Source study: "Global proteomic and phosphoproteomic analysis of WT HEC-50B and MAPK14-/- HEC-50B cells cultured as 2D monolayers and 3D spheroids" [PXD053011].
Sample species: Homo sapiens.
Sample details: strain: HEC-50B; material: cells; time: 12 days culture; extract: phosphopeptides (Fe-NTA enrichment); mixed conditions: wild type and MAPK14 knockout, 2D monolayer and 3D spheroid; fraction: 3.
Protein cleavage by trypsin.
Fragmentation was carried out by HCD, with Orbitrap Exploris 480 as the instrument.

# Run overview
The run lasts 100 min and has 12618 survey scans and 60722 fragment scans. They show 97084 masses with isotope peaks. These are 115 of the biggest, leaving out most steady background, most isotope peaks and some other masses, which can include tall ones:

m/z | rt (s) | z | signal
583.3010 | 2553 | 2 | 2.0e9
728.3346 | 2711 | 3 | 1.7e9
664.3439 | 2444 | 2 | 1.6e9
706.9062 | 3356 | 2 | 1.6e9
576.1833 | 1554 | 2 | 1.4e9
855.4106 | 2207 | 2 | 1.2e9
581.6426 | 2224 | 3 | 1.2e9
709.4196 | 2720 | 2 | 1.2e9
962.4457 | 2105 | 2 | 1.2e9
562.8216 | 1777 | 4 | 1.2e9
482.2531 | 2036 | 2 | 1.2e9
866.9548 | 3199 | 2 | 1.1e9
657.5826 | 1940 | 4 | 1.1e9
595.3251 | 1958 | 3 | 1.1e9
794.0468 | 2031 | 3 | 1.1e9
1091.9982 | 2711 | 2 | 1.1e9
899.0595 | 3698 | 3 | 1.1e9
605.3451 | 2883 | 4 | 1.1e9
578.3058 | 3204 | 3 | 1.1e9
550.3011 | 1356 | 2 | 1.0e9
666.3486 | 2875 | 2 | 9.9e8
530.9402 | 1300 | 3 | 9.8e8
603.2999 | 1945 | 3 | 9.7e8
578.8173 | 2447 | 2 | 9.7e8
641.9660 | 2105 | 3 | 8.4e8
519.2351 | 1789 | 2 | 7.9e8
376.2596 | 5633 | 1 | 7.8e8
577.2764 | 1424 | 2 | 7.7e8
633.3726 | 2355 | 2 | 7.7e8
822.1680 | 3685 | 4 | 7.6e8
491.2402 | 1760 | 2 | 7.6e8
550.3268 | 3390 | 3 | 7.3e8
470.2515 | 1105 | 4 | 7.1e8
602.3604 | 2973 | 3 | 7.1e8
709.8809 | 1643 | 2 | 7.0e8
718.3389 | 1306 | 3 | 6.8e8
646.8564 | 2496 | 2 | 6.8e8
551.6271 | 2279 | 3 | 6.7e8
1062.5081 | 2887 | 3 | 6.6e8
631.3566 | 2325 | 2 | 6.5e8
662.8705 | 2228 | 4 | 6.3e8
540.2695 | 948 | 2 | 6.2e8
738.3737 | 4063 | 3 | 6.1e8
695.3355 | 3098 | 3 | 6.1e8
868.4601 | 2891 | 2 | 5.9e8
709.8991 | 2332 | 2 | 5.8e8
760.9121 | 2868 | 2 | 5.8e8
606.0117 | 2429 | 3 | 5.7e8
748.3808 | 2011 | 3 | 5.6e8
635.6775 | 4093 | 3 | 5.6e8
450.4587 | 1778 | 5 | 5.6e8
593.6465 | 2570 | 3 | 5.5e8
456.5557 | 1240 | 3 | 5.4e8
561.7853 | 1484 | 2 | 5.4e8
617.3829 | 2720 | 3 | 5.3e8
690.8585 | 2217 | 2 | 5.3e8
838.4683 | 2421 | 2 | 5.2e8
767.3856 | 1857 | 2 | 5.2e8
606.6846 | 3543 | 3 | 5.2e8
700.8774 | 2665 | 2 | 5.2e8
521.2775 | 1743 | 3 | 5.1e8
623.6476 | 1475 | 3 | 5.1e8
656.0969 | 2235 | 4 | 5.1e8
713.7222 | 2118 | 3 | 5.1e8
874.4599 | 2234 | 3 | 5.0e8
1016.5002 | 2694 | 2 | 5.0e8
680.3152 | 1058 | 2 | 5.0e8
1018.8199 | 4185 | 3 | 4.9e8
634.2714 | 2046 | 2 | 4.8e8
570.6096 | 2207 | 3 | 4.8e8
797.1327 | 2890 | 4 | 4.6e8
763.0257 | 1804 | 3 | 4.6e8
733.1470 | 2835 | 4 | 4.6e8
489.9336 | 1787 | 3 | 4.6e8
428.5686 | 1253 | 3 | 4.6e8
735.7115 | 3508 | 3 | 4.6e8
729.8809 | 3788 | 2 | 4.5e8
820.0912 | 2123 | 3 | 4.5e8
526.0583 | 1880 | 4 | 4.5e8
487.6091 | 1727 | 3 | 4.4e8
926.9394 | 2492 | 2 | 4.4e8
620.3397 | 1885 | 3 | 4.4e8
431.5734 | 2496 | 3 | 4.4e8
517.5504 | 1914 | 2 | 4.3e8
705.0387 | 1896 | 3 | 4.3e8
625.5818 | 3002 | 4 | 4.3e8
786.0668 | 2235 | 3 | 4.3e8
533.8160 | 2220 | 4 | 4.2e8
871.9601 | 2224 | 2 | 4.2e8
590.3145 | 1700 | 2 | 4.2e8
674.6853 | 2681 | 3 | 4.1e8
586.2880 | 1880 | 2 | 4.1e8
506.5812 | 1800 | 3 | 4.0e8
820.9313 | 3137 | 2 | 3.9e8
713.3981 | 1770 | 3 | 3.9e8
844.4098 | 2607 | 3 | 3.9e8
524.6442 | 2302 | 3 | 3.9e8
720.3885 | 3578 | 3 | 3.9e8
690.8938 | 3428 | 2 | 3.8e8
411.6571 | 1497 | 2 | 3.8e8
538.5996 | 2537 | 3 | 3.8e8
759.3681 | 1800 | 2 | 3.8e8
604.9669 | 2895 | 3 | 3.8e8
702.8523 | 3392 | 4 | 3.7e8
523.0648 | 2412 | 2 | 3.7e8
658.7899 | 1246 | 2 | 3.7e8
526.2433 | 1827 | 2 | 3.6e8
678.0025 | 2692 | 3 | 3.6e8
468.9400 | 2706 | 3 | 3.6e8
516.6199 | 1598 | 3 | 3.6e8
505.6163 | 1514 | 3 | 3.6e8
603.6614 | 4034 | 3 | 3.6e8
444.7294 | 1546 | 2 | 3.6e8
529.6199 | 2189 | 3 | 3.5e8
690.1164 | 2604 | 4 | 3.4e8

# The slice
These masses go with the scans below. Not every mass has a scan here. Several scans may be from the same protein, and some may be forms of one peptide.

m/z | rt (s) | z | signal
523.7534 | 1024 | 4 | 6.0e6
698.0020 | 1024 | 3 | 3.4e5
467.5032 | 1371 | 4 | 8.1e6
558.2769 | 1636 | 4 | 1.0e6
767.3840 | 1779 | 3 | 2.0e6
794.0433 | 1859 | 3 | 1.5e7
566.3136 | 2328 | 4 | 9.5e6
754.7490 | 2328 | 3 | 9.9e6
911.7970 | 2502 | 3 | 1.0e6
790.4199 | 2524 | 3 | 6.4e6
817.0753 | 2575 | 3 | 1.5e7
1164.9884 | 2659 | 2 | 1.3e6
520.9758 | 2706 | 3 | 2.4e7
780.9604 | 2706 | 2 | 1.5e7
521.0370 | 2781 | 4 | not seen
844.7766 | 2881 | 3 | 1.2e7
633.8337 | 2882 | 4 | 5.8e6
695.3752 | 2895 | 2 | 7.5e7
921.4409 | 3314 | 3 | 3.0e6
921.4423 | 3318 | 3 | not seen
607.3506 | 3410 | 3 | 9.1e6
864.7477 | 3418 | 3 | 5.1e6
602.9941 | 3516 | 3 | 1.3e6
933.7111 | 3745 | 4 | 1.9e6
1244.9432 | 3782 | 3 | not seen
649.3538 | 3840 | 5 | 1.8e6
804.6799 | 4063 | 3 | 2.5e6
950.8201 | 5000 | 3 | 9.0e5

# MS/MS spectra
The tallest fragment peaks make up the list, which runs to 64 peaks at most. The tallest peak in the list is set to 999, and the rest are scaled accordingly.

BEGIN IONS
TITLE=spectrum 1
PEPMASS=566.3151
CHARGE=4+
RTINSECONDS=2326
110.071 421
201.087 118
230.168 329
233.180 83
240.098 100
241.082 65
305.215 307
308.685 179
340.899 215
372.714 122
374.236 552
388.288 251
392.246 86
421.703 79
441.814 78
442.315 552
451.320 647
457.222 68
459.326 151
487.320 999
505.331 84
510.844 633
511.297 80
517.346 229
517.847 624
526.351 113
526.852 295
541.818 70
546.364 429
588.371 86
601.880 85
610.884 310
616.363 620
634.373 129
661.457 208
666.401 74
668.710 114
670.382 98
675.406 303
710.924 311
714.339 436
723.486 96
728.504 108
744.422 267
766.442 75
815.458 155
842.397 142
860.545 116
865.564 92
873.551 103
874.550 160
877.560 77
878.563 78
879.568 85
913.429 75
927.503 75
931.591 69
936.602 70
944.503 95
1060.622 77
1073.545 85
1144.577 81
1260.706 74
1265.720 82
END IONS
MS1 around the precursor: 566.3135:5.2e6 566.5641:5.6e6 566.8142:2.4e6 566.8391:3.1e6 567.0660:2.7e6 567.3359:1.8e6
Fragment matches:
- 451.320: y1
- 442.315: y2^2
- 510.844: y3^2
- 340.899: y3^3
- 546.364: y4^2
- 610.884: y5^2
- 675.406: y6^2
- 710.924: y7^2
- 714.339: b3
- 842.397: b4
- 913.429: b5
- 601.880: y5-18^2
- 666.401: y6-18^2
- 766.442: y8-17^2
- 487.320: b2-98
- 616.363: b3-98
- 744.422: b4-98
- 815.458: b5-98
- 944.503: b6-98
- 1073.545: b7-98
- 1144.577: b8-98
- 541.818: p-98^4
- 201.087: internal-AE
- 110.071: immonium H
- 305.215: tag ion
Call: (+304.21)-S(+79.97)IEQAEEAHK(+304.21)K(+304.21)
Confidence: very strong, 99%
Protein: Transcription factor HIVEP2 (HIVEP2, P31629)

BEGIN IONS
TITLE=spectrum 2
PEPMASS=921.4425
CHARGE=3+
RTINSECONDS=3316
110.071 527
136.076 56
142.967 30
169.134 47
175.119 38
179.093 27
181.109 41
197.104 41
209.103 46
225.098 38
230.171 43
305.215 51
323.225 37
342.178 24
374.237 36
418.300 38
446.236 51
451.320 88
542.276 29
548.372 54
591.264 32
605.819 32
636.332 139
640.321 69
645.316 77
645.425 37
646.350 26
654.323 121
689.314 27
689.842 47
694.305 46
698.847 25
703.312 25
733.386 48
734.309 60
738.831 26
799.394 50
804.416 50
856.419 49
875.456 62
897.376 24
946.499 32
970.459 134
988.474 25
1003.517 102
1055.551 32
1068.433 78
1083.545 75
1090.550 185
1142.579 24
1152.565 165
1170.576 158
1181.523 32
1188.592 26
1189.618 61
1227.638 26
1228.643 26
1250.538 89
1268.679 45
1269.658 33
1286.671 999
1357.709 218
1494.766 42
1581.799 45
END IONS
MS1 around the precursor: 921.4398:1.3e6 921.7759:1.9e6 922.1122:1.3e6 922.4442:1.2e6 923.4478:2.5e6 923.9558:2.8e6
Fragment matches:
- 175.119: y1
- 446.236: y4
- 646.350: y6
- 733.386: y7
- 804.416: y8
- 875.456: y9
- 946.499: y10
- 1003.517: y11
- 1090.550: y12
- 1189.618: y13
- 1286.671: y14
- 1357.709: y15
- 1494.766: y16
- 1581.799: y17
- 734.309: b3
- 897.376: b4
- 1068.433: b6
- 1181.523: b7
- 703.312: b9^2
- 738.831: b10^2
- 342.178: y3-17
- 636.332: b3-98
- 799.394: b4-98
- 856.419: b5-98
- 970.459: b6-98
- 1083.545: b7-98
- 1170.576: b8-98
- 1250.538: b8-18
- 654.323: b9-98^2
- 694.305: b9-18^2
- 689.842: b10-98^2
- 181.109: internal-HA-28
- 197.104: internal-SH-28
- 209.103: internal-HA
- 225.098: internal-SH
- 110.071: immonium H
- 136.076: immonium Y
- 305.215: tag ion
Call: (+304.21)-S(+79.97)FDYGNLSHAPVSGAAASTVSPSR
Confidence: very strong, 99%
Protein: Transcription factor HIVEP2 (HIVEP2, P31629)

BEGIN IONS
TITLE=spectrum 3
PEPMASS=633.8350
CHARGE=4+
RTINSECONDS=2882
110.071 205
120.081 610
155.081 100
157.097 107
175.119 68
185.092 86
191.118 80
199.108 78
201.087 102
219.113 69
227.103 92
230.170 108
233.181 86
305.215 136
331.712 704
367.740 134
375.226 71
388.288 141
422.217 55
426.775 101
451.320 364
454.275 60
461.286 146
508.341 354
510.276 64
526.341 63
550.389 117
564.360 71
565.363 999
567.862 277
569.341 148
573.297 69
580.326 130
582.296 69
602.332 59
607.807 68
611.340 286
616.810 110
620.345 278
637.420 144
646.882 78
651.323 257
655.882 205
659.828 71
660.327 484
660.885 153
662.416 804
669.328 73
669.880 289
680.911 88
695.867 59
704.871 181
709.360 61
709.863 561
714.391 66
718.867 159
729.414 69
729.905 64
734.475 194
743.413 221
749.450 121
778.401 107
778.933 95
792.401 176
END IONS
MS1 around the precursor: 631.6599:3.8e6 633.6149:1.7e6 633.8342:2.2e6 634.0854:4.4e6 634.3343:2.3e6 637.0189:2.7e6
Fragment matches:
- 451.320: y1
- 508.341: y2
- 565.363: y3
- 662.416: y4
- 331.712: y4^2
- 749.450: y5
- 375.226: y5^2
- 426.775: b2^2
- 510.276: b3^2
- 582.296: b5^2
- 669.328: b7^2
- 718.867: b8^2
- 792.401: b9^2
- 461.286: b3-98^2
- 573.297: b5-18^2
- 616.810: b6-18^2
- 620.345: b7-98^2
- 660.327: b7-18^2
- 669.880: b8-98^2
- 709.863: b8-18^2
- 743.413: b9-98^2
- 778.933: b10-98^2
- 155.081: internal-PG
- 157.097: internal-SP-28
- 185.092: internal-SP
- 191.118: internal-FA-28
- 201.087: internal-AE
- 219.113: internal-FA
- 120.081: immonium F
- 305.215: tag ion
Call: (+304.21)-K(+304.21)DS(+79.97)GSSSVFAESPGGK(+304.21)
Confidence: strong, 90%
Protein: SRC kinase signaling inhibitor 1 (SRCIN1, Q9C0H9)

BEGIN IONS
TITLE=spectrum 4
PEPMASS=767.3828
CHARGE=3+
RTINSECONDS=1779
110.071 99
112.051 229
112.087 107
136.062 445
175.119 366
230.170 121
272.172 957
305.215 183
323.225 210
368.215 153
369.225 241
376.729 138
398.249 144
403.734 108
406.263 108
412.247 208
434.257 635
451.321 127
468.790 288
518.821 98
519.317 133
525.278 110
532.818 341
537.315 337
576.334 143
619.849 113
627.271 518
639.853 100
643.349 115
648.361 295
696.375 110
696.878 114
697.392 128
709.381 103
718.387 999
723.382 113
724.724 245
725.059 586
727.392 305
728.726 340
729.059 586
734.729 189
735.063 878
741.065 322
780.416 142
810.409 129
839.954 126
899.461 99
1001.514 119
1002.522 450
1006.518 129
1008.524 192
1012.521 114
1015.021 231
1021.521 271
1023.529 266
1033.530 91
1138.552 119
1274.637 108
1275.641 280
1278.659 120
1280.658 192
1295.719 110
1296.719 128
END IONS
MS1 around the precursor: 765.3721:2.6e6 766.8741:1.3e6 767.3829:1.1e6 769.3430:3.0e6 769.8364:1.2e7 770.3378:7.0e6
Fragment matches:
- 175.119: y1
- 272.172: y2
- 376.729: b4^2
- 412.247: b5^2
- 468.790: b6^2
- 532.818: b7^2
- 576.334: b8^2
- 619.849: b9^2
- 1295.719: b10
- 648.361: b10^2
- 525.278: y5-98
- 810.409: y8-98
- 1138.552: y12-98
- 368.215: b4-17^2
- 403.734: b5-17^2
- 639.853: b10-17^2
- 780.416: b13-17^2
- 734.729: p-98^3
- 110.071: immonium H
- 112.087: immonium R-17
- 305.215: tag ion
- 1296.719: b10 M+1
Call: (+304.21)-RGPHALQSSGPPSTPSS(+79.97)PR
Confidence: moderate, 75%
Alternative assignments: (+304.21)-RGPHALQSSGPPSTPS(+79.97)SPR [very weak, 10%]
Protein: Transcription factor HIVEP2 (HIVEP2, P31629)

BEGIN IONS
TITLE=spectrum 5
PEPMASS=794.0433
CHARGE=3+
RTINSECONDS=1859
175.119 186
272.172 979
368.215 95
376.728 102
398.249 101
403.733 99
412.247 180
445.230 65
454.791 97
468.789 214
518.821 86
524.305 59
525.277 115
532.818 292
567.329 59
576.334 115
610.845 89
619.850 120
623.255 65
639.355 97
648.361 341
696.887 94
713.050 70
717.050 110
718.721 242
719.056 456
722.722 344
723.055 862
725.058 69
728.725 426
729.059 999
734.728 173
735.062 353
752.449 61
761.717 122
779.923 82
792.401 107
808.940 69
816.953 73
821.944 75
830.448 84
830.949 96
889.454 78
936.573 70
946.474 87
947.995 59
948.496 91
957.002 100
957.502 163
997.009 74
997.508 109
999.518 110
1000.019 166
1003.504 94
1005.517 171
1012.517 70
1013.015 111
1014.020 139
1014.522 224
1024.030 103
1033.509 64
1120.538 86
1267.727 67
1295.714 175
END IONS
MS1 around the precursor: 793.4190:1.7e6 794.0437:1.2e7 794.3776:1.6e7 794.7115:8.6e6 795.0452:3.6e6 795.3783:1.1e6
Fragment matches:
- 175.119: y1
- 272.172: y2
- 623.255: y5
- 752.449: b4
- 376.728: b4^2
- 412.247: b5^2
- 936.573: b6
- 468.789: b6^2
- 532.818: b7^2
- 576.334: b8^2
- 619.850: b9^2
- 1295.714: b10
- 648.361: b10^2
- 696.887: b11^2
- 525.277: y5-98
- 368.215: b4-17^2
- 403.733: b5-17^2
- 524.305: b7-17^2
- 567.329: b8-18^2
- 610.845: b9-18^2
- 639.355: b10-18^2
- 779.923: b13-98^2
- 830.448: b14-98^2
- 1267.727: a10
- 830.949: b14-98^2 M+1
Call: (+304.21)-RGPHALQSSGPPS(+79.97)TPSS(+79.97)PR
Confidence: moderate, 65%
Alternative assignments: (+304.21)-RGPHALQSSGPPST(+79.97)PSS(+79.97)PR [very weak, 30%]
Protein: Transcription factor HIVEP2 (HIVEP2, P31629)

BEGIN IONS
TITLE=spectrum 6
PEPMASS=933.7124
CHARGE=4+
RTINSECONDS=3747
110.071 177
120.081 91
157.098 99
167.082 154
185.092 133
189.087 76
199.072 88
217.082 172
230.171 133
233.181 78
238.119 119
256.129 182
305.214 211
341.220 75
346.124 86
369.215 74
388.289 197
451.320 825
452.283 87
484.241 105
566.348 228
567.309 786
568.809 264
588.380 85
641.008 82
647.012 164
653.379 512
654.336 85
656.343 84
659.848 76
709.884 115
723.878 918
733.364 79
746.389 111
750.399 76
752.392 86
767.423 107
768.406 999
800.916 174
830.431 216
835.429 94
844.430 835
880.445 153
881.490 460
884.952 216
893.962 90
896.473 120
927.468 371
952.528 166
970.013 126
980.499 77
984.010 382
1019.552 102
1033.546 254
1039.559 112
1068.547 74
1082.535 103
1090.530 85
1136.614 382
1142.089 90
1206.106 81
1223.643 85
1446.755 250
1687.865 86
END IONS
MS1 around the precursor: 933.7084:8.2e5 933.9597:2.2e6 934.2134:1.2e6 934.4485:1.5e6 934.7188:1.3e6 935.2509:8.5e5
Fragment matches:
- 451.320: y1
- 566.348: y2
- 653.379: y3
- 768.406: y4
- 881.490: y5
- 952.528: y6
- 1039.559: y7
- 1136.614: y8
- 568.809: y8^2
- 1223.643: y9
- 452.283: b1
- 567.309: b2
- 980.499: b5
- 659.848: b8^2
- 1446.755: b9
- 723.878: b9^2
- 800.916: b11^2
- 1687.865: b12
- 844.430: b12^2
- 1082.535: b16^2
- 750.399: y4-18
- 835.429: b12-18^2
- 927.468: b14-98^2
- 984.010: b15-98^2
- 1033.546: b16-98^2
- 1206.106: b19-98^2
- 157.098: internal-SP-28
- 167.082: internal-SP-18
- 185.092: internal-SP
- 189.087: internal-SE-28
- 199.072: internal-SE-18
- 217.082: internal-SE
- 238.119: internal-PSA-18
- 256.129: internal-PSA
- 346.124: internal-SEE
- 369.215: internal-PSAI
- 484.241: internal-PSAID
- 752.392: internal-PC(+57.02)RPQL
- 120.081: immonium F
- 305.214: tag ion
Call: (+304.21)-FDPC(+57.02)RPQLQPGSPS(+79.97)LVSEESPSAIDSDK(+304.21)
Confidence: strong, 85%
Alternative assignments: (+304.21)-FDPC(+57.02)RPQLQPGS(+79.97)PSLVSEESPSAIDSDK(+304.21) [very weak, 15%]
Protein: Transcription factor HIVEP2 (HIVEP2, P31629)

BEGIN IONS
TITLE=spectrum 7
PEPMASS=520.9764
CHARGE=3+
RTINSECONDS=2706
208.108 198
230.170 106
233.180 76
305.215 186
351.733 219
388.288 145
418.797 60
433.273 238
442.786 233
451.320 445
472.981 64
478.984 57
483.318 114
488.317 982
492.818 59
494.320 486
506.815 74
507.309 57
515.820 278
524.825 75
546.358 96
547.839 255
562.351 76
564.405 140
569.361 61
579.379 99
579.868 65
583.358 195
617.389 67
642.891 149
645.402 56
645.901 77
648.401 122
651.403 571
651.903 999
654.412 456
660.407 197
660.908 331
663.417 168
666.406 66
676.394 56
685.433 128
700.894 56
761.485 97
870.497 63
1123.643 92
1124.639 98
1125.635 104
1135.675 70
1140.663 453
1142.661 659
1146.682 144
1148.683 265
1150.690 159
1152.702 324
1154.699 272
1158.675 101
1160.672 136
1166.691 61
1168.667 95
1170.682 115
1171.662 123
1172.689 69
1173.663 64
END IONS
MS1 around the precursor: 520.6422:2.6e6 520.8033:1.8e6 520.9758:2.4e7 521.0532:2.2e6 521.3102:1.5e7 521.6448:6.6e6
Fragment matches:
- 451.320: y1
- 579.379: y2
- 433.273: b1
- 546.358: b2
- 351.733: b3^2
- 562.351: y2-17
- 648.401: y3-98
- 761.485: y4-98
- 685.433: b3-17
- 442.786: b5-98^2
- 506.815: b6-98^2
- 488.317: p-98^3
- 305.215: tag ion
Call: (+304.21)-QLRLS(+79.97)QK(+304.21)
Confidence: very strong, 99%
Protein: RNA-binding protein NOB1 (NOB1, Q9ULX3)

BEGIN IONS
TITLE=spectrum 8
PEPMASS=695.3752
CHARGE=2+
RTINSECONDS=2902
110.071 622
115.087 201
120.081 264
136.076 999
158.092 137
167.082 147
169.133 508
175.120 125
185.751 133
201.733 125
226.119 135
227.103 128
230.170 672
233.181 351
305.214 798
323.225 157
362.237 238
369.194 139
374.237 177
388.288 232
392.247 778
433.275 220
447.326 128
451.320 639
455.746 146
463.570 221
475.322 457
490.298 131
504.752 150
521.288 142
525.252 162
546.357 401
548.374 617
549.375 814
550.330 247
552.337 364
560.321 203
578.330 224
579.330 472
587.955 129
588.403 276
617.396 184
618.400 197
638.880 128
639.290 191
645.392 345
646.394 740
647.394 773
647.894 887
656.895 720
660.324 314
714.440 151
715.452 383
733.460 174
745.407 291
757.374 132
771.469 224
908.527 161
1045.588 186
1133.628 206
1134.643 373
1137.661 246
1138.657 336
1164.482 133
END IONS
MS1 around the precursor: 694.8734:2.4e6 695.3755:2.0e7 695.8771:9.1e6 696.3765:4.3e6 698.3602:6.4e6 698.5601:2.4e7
Fragment matches: no ion series assigned
Call: unassigned

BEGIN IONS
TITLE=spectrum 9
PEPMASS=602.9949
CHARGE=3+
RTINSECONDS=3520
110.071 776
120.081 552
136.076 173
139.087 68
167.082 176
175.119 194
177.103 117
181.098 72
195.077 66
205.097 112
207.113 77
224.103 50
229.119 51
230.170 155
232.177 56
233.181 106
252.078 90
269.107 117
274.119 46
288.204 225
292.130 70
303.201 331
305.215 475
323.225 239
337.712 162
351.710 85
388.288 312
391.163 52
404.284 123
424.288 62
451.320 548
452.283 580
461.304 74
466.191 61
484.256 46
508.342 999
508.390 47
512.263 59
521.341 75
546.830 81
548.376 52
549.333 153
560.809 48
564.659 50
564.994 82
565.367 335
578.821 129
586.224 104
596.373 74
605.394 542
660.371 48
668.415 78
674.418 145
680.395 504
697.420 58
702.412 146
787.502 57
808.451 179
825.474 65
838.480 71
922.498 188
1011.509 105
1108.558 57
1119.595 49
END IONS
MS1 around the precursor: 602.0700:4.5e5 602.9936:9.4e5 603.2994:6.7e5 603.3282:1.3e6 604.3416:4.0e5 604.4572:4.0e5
Fragment matches:
- 451.320: y1
- 508.342: y2
- 605.394: y3
- 303.201: y3^2
- 452.283: b1
- 565.367: b2
- 680.395: b3
- 808.451: b4
- 922.498: b5
- 674.418: y4-98
- 337.712: y4-98^2
- 787.502: y5-98
- 424.288: a1
- 229.119: internal-ID
- 120.081: immonium F
- 305.215: tag ion
Call: (+304.21)-FIDQNLS(+79.97)PGK(+304.21)
Confidence: very strong, 99%
Protein: Transcription factor Dp-1 (TFDP1, Q14186)

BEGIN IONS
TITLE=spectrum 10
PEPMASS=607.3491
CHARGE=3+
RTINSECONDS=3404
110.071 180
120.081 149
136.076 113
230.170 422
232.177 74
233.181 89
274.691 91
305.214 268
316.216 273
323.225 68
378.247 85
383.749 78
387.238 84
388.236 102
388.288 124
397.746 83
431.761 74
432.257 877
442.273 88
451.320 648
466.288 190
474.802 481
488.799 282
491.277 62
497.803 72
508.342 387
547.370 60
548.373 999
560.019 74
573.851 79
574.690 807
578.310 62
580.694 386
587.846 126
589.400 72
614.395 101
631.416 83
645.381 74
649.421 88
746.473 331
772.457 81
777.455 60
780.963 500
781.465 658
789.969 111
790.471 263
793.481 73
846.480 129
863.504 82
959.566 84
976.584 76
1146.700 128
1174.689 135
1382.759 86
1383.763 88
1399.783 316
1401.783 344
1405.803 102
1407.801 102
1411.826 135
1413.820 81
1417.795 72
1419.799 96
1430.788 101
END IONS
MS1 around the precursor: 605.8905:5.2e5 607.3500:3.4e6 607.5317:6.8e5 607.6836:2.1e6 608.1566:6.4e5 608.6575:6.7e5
Fragment matches:
- 451.320: y1
- 548.373: y2
- 274.691: y2^2
- 649.421: y3
- 746.473: y4
- 631.416: b3
- 316.216: b3^2
- 397.746: b4^2
- 614.395: b3-17
- 777.455: b4-17
- 863.504: b5-98
- 432.257: b5-98^2
- 976.584: b6-98
- 488.799: b6-98^2
- 1174.689: b8-98
- 587.846: b8-98^2
- 574.690: p-98^3
- 136.076: immonium Y
- 305.214: tag ion
Call: (+304.21)-GLRYS(+79.97)LPTPK(+304.21)
Confidence: very strong, 98%
Protein: RNA-binding protein NOB1 (NOB1, Q9ULX3)

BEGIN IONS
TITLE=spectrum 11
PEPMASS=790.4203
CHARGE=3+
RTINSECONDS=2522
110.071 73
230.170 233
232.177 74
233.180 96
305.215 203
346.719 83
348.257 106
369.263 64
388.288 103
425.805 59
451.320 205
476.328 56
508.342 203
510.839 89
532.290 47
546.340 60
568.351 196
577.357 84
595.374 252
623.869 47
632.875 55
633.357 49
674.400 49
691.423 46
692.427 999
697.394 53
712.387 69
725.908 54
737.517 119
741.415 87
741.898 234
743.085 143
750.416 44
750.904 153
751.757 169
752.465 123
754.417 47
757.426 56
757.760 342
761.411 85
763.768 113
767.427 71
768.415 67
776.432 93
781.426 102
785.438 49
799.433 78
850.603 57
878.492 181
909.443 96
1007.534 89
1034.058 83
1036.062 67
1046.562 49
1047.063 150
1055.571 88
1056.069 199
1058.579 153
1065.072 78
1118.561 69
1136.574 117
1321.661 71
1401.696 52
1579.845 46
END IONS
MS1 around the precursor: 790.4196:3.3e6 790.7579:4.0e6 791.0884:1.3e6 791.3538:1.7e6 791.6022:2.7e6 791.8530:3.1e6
Fragment matches:
- 451.320: y1
- 508.342: y2
- 595.374: y3
- 692.427: y4
- 346.719: y4^2
- 878.492: y6
- 1007.534: y7
- 1136.574: y8
- 737.517: b1
- 369.263: b1^2
- 850.603: b2
- 425.805: b2^2
- 476.328: b3^2
- 1118.561: y8-18
- 510.839: b4-98^2
- 568.351: b5-98^2
- 632.875: b6-98^2
- 697.394: b7-98^2
- 725.908: b8-98^2
- 1579.845: b9-98
- 757.760: p-98^3
- 305.215: tag ion
Call: (+304.21)-K(+304.21)LTS(+79.97)DEEGEPSGK(+304.21)
Confidence: very strong, 98%
Protein: RNA polymerase-associated protein LEO1 (LEO1, Q8WVC0)

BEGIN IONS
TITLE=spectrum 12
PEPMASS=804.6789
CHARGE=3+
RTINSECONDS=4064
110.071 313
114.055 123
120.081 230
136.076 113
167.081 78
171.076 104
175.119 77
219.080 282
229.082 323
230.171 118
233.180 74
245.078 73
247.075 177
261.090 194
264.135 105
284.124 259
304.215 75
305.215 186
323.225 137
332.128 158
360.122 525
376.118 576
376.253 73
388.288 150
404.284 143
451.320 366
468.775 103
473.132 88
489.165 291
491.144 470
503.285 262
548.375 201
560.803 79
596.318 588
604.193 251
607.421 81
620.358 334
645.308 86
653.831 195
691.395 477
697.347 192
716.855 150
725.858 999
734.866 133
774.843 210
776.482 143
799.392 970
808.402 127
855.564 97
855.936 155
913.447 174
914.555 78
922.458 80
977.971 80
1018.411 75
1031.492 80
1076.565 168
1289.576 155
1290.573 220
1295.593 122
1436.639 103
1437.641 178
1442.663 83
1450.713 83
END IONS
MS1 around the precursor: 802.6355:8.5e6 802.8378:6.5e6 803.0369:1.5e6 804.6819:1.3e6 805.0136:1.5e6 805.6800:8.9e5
Fragment matches:
- 451.320: y1
- 607.421: y2
- 304.215: y2^2
- 468.775: y5^2
- 645.308: y8^2
- 774.843: y11^2
- 114.055: b1
- 229.082: b2
- 360.122: b3
- 489.165: b4
- 604.193: b5
- 503.285: y6-98^2
- 560.803: y7-98^2
- 596.318: y8-98^2
- 653.831: y9-98^2
- 697.347: y10-98^2
- 1450.713: y11-98
- 725.858: y11-98^2
- 799.392: y12-98^2
- 855.936: y13-98^2
- 913.447: y14-98^2
- 977.971: y15-98^2
- 332.128: a3
- 219.080: internal-DM-28
- 245.078: internal-ED
- 247.075: internal-DM
- 261.090: internal-ME
- 376.118: internal-DME
- 491.144: internal-DMED
- 120.081: immonium F
- 305.215: tag ion
Call: (+42.01)-ADMEDLFGSDADS(+79.97)EAERK(+304.21)
Confidence: very strong, 99%
Protein: RNA polymerase-associated protein LEO1 (LEO1, Q8WVC0)

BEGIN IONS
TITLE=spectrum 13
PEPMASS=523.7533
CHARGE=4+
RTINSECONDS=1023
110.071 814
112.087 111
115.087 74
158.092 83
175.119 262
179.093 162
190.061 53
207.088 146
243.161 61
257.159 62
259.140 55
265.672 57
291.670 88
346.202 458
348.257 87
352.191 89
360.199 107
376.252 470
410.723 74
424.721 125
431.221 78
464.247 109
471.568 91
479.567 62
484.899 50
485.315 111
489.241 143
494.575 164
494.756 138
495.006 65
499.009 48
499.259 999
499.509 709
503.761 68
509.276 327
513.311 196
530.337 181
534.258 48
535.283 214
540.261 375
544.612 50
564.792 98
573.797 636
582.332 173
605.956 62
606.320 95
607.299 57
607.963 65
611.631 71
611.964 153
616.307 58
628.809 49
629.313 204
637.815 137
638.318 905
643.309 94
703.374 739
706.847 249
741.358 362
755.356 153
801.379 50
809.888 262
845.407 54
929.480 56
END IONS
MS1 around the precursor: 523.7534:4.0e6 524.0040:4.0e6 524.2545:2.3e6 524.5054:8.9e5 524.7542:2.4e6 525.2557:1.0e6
Fragment matches:
- 175.119: y1
- 464.247: y4
- 535.283: y5
- 606.320: y6
- 703.374: y7
- 352.191: y7^2
- 509.276: y10^2
- 573.797: y11^2
- 638.318: y12^2
- 706.847: y13^2
- 471.568: y13^3
- 376.252: b1
- 513.311: b2
- 257.159: b2^2
- 158.092: y1-17
- 259.140: y2-17
- 929.480: y9-17
- 564.792: y11-18^2
- 629.313: y12-18^2
- 741.358: y14-98^2
- 809.888: y15-98^2
- 582.332: b3-98
- 291.670: b3-98^2
- 360.199: b4-98^2
- 424.721: b5-98^2
- 489.241: b6-98^2
- 348.257: a1
- 485.315: a2
- 499.259: p-98^4
- 110.071: immonium H
- 112.087: immonium R-17
- 499.509: p-98^4 M+1
Call: (+304.21)-AHS(+79.97)HEEASRPAATSTR
Confidence: very strong, 99%
Protein: Signal-induced proliferation-associated protein 1 (SIPA1, Q96FS4)

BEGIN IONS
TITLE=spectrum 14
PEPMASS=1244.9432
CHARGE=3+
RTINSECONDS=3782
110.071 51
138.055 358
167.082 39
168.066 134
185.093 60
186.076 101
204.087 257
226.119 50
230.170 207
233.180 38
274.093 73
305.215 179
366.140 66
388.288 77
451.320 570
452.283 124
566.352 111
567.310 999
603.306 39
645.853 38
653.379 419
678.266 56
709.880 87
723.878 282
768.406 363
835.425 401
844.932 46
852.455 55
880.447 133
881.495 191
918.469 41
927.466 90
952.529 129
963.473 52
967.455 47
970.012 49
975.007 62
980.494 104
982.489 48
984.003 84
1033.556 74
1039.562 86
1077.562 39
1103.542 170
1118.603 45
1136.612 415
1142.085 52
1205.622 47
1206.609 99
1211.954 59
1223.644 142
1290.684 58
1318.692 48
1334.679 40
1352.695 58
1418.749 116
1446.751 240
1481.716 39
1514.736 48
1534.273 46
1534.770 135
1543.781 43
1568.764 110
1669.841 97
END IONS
Fragment matches:
- 451.320: y1
- 566.352: y2
- 653.379: y3
- 768.406: y4
- 881.495: y5
- 952.529: y6
- 1039.562: y7
- 1136.612: y8
- 1223.644: y9
- 1352.695: y10
- 1568.764: y12
- 452.283: b1
- 567.310: b2
- 980.494: b5
- 603.306: b7^2
- 1318.692: b8
- 1446.751: b9
- 723.878: b9^2
- 1118.603: y8-18
- 1206.609: y9-17
- 1334.679: y10-18
- 1534.273: y26-98^2
- 963.473: b5-17
- 1669.841: b12-98
- 835.425: b12-98^2
- 927.466: b14-98^2
- 967.455: b14-18^2
- 984.003: b15-98^2
- 1418.749: a9
- 1211.954: p-98^3
- 167.082: internal-PS-18
- 185.093: internal-PS
- 226.119: internal-PQ
- 305.215: tag ion
- 1534.770: y26-98^2 M+1
Call: (+304.21)-FDPC(+57.02)RPQLQPGS(+79.97)PSLVSEESPSAIDSDK(+304.21) picked at isotope +1
Confidence: very strong, 99%
Protein: Transcription factor HIVEP2 (HIVEP2, P31629)

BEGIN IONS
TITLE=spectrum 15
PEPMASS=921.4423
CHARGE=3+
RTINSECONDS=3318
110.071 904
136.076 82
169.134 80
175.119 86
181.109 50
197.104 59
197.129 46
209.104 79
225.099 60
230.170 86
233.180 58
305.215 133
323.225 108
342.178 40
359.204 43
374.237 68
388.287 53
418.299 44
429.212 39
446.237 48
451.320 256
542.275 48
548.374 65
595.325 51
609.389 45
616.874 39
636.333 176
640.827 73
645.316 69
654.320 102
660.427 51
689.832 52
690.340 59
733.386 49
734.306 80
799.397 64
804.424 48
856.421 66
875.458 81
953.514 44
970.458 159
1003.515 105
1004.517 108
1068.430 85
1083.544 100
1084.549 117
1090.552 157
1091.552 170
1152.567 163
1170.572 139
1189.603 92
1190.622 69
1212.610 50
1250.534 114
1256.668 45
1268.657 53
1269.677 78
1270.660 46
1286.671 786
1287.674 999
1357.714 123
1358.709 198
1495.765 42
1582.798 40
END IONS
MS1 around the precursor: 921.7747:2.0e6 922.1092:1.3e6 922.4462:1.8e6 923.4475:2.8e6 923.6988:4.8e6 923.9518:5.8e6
The same precursor as scan 2 and at about the same time. Shared peaks include scan 2's y7, y8, y9, y11, y12, y13, y14 and y15.
Fragment matches:
- 175.119: y1
- 359.204: y3
- 446.237: y4
- 733.386: y7
- 804.424: y8
- 875.458: y9
- 1003.515: y11
- 1090.552: y12
- 1189.603: y13
- 1286.671: y14
- 1357.714: y15
- 734.306: b3
- 1068.430: b6
- 342.178: y3-17
- 429.212: y4-17
- 1268.657: y14-18
- 636.333: b3-98
- 799.397: b4-98
- 856.421: b5-98
- 970.458: b6-98
- 1083.544: b7-98
- 1170.572: b8-98
- 1250.534: b8-18
- 654.320: b9-98^2
- 689.832: b10-98^2
- 169.134: internal-PV-28
- 181.109: internal-HA-28
- 197.104: internal-SH-28
- 197.129: internal-PV
- 209.104: internal-HA
- 225.099: internal-SH
- 110.071: immonium H
- 136.076: immonium Y
- 305.215: tag ion
- 1004.517: y11 M+1
- 1084.549: b7-98 M+1
- 1091.552: y12 M+1
- 1287.674: y14 M+1
- 1358.709: y15 M+1
Call: (+304.21)-S(+79.97)FDYGNLSHAPVSGAAASTVSPSR
Confidence: very strong, 99%
Protein: Transcription factor HIVEP2 (HIVEP2, P31629)

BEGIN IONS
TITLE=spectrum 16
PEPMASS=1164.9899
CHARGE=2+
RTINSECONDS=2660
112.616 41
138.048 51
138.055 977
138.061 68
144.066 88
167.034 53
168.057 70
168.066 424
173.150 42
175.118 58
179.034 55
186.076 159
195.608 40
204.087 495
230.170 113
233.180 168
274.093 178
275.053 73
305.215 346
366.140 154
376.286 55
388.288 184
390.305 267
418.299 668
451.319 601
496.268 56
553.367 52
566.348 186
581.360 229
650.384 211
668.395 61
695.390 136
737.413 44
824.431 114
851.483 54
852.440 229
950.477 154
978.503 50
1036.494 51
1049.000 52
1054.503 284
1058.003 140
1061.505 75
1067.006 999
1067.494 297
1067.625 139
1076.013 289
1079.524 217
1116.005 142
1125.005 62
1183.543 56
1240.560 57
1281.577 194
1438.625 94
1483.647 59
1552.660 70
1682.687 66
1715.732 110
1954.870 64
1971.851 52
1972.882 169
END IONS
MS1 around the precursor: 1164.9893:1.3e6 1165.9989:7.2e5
Fragment matches:
- 451.319: y1
- 566.348: y2
- 695.390: y3
- 824.431: y4
- 418.299: b1
- 581.360: b2
- 668.395: b3
- 950.477: y6-98
- 1079.524: y7-98
- 1281.577: y9-98
- 650.384: b3-18
- 737.413: b4-98
- 852.440: b5-98
- 1054.503: b7-98
- 1183.543: b8-98
- 1240.560: b9-98
- 390.305: a1
- 553.367: a2
- 1116.005: p-98^2
- 305.215: tag ion
Call: (+304.21)-IYSS(+79.97)DSDEGS(+79.97)EEDK(+304.21)
Confidence: moderate, 65%
Alternative assignments: (+304.21)-IYS(+79.97)SDSDEGS(+79.97)EEDK(+304.21) [very weak, 30%]
Protein: RNA polymerase-associated protein LEO1 (LEO1, Q8WVC0)

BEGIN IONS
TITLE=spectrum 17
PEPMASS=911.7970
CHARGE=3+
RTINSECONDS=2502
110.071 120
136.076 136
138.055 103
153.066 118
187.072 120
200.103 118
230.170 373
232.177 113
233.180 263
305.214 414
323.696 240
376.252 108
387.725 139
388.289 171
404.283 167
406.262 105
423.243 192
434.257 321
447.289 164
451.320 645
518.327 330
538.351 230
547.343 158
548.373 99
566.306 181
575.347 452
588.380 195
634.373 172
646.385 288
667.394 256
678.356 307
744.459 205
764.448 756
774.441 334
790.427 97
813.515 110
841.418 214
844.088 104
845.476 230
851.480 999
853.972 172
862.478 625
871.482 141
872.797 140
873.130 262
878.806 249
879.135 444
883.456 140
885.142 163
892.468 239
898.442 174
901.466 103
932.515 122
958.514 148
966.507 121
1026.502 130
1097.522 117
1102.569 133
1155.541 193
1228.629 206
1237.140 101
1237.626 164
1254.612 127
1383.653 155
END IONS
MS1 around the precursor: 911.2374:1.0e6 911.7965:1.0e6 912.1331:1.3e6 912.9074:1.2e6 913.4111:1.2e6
Fragment matches:
- 451.320: y1
- 667.394: y3
- 851.480: y5
- 966.507: y6
- 434.257: b1
- 547.343: b2
- 634.373: b3
- 790.427: b5-98
- 892.468: b11-98^2
- 406.262: a1
- 878.806: p-98^3
- 305.214: tag ion
- 879.135: p-98^3 M+1
Call: (+304.21)-ELSS(+79.97)STEESK(+304.21)DPSSEK(+304.21) picked at isotope +1
Confidence: weak, 50%
Alternative assignments: (+304.21)-ELSSS(+79.97)TEESK(+304.21)DPSSEK(+304.21) picked at isotope +1 [very weak, 30%]; (+304.21)-ELSSST(+79.97)EESK(+304.21)DPSSEK(+304.21) picked at isotope +1 [very weak, 5%]
Protein: Transcription factor HIVEP2 (HIVEP2, P31629)

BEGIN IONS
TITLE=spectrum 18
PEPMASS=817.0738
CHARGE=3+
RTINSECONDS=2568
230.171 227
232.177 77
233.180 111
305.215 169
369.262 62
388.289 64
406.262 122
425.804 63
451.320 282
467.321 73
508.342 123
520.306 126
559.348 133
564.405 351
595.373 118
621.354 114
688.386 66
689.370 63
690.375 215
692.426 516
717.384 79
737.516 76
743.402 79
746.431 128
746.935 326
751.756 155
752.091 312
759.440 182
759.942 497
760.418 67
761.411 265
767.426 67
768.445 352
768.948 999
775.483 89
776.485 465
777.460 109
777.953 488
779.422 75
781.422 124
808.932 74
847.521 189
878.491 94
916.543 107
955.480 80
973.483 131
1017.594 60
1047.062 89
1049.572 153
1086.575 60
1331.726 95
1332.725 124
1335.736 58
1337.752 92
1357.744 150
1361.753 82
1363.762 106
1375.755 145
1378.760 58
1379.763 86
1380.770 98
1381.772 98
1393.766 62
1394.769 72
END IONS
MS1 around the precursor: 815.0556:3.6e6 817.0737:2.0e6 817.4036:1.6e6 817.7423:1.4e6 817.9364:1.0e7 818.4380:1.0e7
Compared with scan 11, the neutral mass is about 79.96 Da heavier. Recurring here: scan 11's b1, b1^2, b2^2, y1, y2, y3, y4 and y6.
Fragment matches:
- 451.320: y1
- 508.342: y2
- 595.373: y3
- 692.426: y4
- 878.491: y6
- 737.516: b1
- 369.262: b1^2
- 425.804: b2^2
- 467.321: b3-98^2
- 305.215: tag ion
Call: (+304.21)-K(+304.21)LT(+79.97)S(+79.97)DEEGEPSGK(+304.21)
Confidence: strong, 90%
Protein: RNA polymerase-associated protein LEO1 (LEO1, Q8WVC0)

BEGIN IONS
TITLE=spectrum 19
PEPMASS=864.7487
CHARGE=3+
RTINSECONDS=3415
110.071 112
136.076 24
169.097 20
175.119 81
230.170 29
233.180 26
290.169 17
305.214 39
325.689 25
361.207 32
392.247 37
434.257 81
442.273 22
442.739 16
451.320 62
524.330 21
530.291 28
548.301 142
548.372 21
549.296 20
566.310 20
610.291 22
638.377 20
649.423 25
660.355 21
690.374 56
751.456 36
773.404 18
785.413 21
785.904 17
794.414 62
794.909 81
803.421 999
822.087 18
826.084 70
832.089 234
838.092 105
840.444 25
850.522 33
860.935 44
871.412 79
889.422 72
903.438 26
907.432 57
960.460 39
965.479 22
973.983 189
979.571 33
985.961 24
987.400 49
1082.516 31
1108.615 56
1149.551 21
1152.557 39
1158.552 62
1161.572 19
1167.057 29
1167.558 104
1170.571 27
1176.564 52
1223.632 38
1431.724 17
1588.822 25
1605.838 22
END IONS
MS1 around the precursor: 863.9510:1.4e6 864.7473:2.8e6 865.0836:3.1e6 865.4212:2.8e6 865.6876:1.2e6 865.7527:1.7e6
Fragment matches:
- 175.119: y1
- 524.330: y4
- 638.377: y5
- 751.456: y6
- 850.522: y7
- 979.571: y8
- 1108.615: y9
- 1223.632: y10
- 690.374: y11^2
- 1605.838: y13
- 803.421: y13^2
- 860.935: y14^2
- 973.983: y16^2
- 392.247: b1
- 987.400: b6
- 1588.822: y13-17
- 794.414: y13-18^2
- 794.909: y13-17^2
- 548.301: b3-98
- 889.422: b6-98
- 985.961: b15-98^2
- 832.089: p-98^3
- 110.071: immonium H
- 305.214: tag ion
Call: (+304.21)-SSS(+79.97)PEDPERDEEVLNHVLR
Confidence: strong, 90%
Alternative assignments: (+304.21)-SS(+79.97)SPEDPERDEEVLNHVLR [very weak, 5%]
Protein: Epidermal growth factor receptor kinase substrate 8-like protein 3 (EPS8L3, Q8TE67)

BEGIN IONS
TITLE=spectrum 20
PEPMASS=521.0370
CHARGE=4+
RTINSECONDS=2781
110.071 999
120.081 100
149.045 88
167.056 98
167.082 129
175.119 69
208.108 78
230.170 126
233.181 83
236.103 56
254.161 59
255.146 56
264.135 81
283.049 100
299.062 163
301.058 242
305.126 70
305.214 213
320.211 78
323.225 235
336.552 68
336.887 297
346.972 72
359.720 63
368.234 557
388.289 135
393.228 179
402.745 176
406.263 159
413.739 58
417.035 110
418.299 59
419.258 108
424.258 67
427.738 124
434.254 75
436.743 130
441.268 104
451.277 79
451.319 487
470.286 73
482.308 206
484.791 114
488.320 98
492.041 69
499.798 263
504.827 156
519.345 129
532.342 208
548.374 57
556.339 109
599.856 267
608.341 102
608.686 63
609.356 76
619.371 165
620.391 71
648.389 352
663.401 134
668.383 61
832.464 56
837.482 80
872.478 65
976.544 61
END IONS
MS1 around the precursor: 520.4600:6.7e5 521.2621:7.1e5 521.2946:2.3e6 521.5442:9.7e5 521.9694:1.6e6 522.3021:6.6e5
Fragment matches:
- 175.119: y1
- 482.308: y4
- 368.234: y6^2
- 406.263: b1
- 519.345: b2
- 648.389: b3
- 393.228: b4^2
- 872.478: b5
- 436.743: b5^2
- 254.161: y2-18
- 255.146: y2-17
- 359.720: y6-17^2
- 402.745: y7-98^2
- 451.277: y8-98^2
- 499.798: y9-98^2
- 556.339: y10-98^2
- 599.856: y11-98^2
- 668.383: y12-98^2
- 427.738: b5-18^2
- 620.391: a3
- 110.071: immonium H
- 305.214: tag ion
Call: (+304.21)-TLEHSLPPS(+79.97)PRPLPR
Confidence: very strong, 99%
Protein: Epidermal growth factor receptor kinase substrate 8-like protein 3 (EPS8L3, Q8TE67)

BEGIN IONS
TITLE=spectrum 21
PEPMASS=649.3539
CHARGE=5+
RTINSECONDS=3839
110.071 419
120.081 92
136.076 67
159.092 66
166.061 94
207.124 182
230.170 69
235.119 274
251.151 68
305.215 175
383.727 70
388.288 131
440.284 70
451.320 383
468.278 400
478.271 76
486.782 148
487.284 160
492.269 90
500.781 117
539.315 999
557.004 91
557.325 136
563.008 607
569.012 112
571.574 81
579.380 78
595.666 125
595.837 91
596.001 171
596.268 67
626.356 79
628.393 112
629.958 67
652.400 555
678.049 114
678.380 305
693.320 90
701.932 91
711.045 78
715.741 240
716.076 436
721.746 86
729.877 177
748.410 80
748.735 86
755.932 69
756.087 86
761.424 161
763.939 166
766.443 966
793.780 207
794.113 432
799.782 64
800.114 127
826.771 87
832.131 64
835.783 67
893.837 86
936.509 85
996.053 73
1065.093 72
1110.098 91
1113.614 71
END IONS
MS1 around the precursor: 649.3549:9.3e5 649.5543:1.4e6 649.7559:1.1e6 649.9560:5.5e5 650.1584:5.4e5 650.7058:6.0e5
Fragment matches:
- 451.320: y1
- 579.380: y2
- 595.666: y11^3
- 468.278: b1
- 539.315: b2
- 652.400: b3
- 766.443: b4
- 500.781: b6^2
- 557.325: b7^2
- 729.877: b10^2
- 628.393: y8-98^2
- 701.932: y9-98^2
- 492.269: b6-17^2
- 440.284: a1
- 207.124: internal-PH-28
- 235.119: internal-PH
- 251.151: internal-HL
- 693.320: internal-PHLTED
- 110.071: immonium H
- 120.081: immonium F
- 136.076: immonium Y
- 305.215: tag ion
- 596.001: y11^3 M+1
Call: (+304.21)-YAINPHLTEDQRFPQLRLS(+79.97)QK(+304.21)
Confidence: very strong, 98%
Protein: RNA-binding protein NOB1 (NOB1, Q9ULX3)

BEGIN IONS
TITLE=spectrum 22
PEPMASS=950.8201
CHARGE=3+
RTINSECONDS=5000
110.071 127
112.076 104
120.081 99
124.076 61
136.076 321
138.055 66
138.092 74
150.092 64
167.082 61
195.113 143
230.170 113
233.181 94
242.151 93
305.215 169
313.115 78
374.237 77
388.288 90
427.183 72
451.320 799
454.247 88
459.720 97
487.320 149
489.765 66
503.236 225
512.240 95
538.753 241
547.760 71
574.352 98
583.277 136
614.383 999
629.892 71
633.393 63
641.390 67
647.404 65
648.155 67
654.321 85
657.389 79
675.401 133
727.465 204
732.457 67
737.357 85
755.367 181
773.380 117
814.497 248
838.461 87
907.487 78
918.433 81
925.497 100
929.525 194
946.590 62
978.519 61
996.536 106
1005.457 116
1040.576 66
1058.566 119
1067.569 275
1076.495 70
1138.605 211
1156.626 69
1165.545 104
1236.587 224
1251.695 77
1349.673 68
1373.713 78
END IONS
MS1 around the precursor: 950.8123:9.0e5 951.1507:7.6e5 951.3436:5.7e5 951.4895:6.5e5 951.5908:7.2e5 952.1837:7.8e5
Fragment matches:
- 451.320: y1
- 614.383: y2
- 727.465: y3
- 814.497: y4
- 929.525: y5
- 1058.566: y6
- 1373.713: y9
- 773.380: b4
- 1165.545: b8
- 1236.587: b9
- 1349.673: b10
- 487.320: b2-98
- 574.352: b3-98
- 654.321: b3-18
- 675.401: b4-98
- 755.367: b4-18
- 838.461: b5-98
- 918.433: b5-18
- 925.497: b6-98
- 1005.457: b6-18
- 996.536: b7-98
- 1076.495: b7-18
- 1067.569: b8-98
- 1138.605: b9-98
- 1251.695: b10-98
- 242.151: internal-LQ
- 136.076: immonium Y
- 305.215: tag ion
Call: (+304.21)-S(+79.97)LSTYSAAALQSDLEDSLYK(+304.21)
Confidence: very strong, 98%
Protein: SRC kinase signaling inhibitor 1 (SRCIN1, Q9C0H9)

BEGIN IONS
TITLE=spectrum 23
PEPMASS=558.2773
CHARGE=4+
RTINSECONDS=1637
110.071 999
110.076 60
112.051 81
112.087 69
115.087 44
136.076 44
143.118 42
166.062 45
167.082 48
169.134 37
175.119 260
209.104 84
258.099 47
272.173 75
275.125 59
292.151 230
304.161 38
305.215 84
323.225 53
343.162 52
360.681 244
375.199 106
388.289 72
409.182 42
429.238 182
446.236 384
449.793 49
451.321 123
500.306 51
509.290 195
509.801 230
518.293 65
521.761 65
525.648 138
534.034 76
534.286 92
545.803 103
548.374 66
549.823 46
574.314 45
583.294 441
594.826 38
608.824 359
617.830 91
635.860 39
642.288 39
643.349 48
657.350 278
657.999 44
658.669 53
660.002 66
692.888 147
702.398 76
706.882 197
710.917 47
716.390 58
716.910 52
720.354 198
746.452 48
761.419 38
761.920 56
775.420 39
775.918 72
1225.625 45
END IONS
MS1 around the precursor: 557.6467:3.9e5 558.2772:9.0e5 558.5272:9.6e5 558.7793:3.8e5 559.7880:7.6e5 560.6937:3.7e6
Fragment matches:
- 175.119: y1
- 304.161: y2
- 375.199: y3
- 446.236: y4
- 583.294: y5
- 292.151: y5^2
- 720.354: y6
- 360.681: y6^2
- 545.803: b8^2
- 574.314: b9^2
- 521.761: y10-98^2
- 608.824: b10-98^2
- 657.350: b11-98^2
- 706.882: b12-98^2
- 775.420: b13-98^2
- 209.104: internal-HA
- 275.125: internal-HH
- 409.182: internal-HAAE
- 110.071: immonium H
- 112.087: immonium R-17
- 136.076: immonium Y
- 305.215: tag ion
Call: (+304.21)-GGRPPSYAGS(+79.97)PVHHAAER
Confidence: very strong, 99%
Protein: SRC kinase signaling inhibitor 1 (SRCIN1, Q9C0H9)

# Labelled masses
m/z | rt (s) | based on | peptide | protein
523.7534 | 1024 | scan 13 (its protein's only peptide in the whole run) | (+304.21)-AHS(+79.97)HEEASRPAATSTR | SIPA1 (rests on one peptide)
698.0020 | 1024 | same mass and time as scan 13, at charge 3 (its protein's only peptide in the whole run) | (+304.21)-AHS(+79.97)HEEASRPAATSTR | SIPA1 (rests on one peptide)
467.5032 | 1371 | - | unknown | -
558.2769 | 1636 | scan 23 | (+304.21)-GGRPPSYAGS(+79.97)PVHHAAER | SRCIN1
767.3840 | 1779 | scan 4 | (+304.21)-RGPHALQSSGPPSTPSS(+79.97)PR (site uncertain) | HIVEP2
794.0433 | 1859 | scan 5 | (+304.21)-RGPHALQSSGPPS(+79.97)TPSS(+79.97)PR (site uncertain) | HIVEP2
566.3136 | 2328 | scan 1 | (+304.21)-S(+79.97)IEQAEEAHK(+304.21)K(+304.21) | HIVEP2
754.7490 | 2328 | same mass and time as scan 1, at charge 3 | (+304.21)-S(+79.97)IEQAEEAHK(+304.21)K(+304.21) | HIVEP2
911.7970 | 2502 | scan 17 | (+304.21)-ELSS(+79.97)STEESK(+304.21)DPSSEK(+304.21) picked at isotope +1 (site uncertain) | HIVEP2
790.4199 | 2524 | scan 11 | (+304.21)-K(+304.21)LTS(+79.97)DEEGEPSGK(+304.21) | LEO1
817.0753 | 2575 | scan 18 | (+304.21)-K(+304.21)LT(+79.97)S(+79.97)DEEGEPSGK(+304.21) | LEO1
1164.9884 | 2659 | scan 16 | (+304.21)-IYSS(+79.97)DSDEGS(+79.97)EEDK(+304.21) (site uncertain) | LEO1
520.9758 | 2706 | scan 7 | (+304.21)-QLRLS(+79.97)QK(+304.21) | NOB1
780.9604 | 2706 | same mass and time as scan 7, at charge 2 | (+304.21)-QLRLS(+79.97)QK(+304.21) | NOB1
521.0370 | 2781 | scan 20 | (+304.21)-TLEHSLPPS(+79.97)PRPLPR | EPS8L3
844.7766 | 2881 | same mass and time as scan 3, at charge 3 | (+304.21)-K(+304.21)DS(+79.97)GSSSVFAESPGGK(+304.21) | SRCIN1
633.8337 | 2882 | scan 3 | (+304.21)-K(+304.21)DS(+79.97)GSSSVFAESPGGK(+304.21) | SRCIN1
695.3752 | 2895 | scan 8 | unknown | -
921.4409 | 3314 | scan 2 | (+304.21)-S(+79.97)FDYGNLSHAPVSGAAASTVSPSR | HIVEP2
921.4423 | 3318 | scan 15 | (+304.21)-S(+79.97)FDYGNLSHAPVSGAAASTVSPSR | HIVEP2
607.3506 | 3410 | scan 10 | (+304.21)-GLRYS(+79.97)LPTPK(+304.21) | NOB1
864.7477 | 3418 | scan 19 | (+304.21)-SSS(+79.97)PEDPERDEEVLNHVLR (site uncertain) | EPS8L3
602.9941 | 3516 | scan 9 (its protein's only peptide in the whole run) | (+304.21)-FIDQNLS(+79.97)PGK(+304.21) | TFDP1 (rests on one peptide)
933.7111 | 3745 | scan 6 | (+304.21)-FDPC(+57.02)RPQLQPGSPS(+79.97)LVSEESPSAIDSDK(+304.21) (site uncertain) | HIVEP2
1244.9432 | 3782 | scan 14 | (+304.21)-FDPC(+57.02)RPQLQPGS(+79.97)PSLVSEESPSAIDSDK(+304.21) picked at isotope +1 | HIVEP2
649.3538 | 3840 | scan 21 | (+304.21)-YAINPHLTEDQRFPQLRLS(+79.97)QK(+304.21) | NOB1
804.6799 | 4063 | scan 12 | (+42.01)-ADMEDLFGSDADS(+79.97)EAERK(+304.21) | LEO1
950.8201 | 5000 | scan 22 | (+304.21)-S(+79.97)LSTYSAAALQSDLEDSLYK(+304.21) | SRCIN1

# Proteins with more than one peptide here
- Scans 1, 2, 4, 5, 6, 14, 15 and 17: 5 peptides of Transcription factor HIVEP2 (HIVEP2, P31629). These scans cover residues 169-179, 758-785, 1050-1073, 2285-2303 and 2427-2442 of its 2446 residues.
- Scans 3, 22 and 23: 3 peptides of SRC kinase signaling inhibitor 1 (SRCIN1, Q9C0H9). These scans cover residues 334-351, 434-453 and 511-526 of its 1183 residues.
- Scans 7, 10 and 21: 3 peptides of RNA-binding protein NOB1 (NOB1, Q9ULX3). These scans cover residues 321-330 and 334-354 of its 412 residues.
- Scans 11, 12, 16 and 18: 3 peptides of RNA polymerase-associated protein LEO1 (LEO1, Q8WVC0). These scans cover residues 2-19, 605-618 and 627-639 of its 666 residues.
- Scans 19 and 20: 2 peptides of Epidermal growth factor receptor kinase substrate 8-like protein 3 (EPS8L3, Q8TE67). These scans cover residues 197-211 and 229-247 of its 593 residues.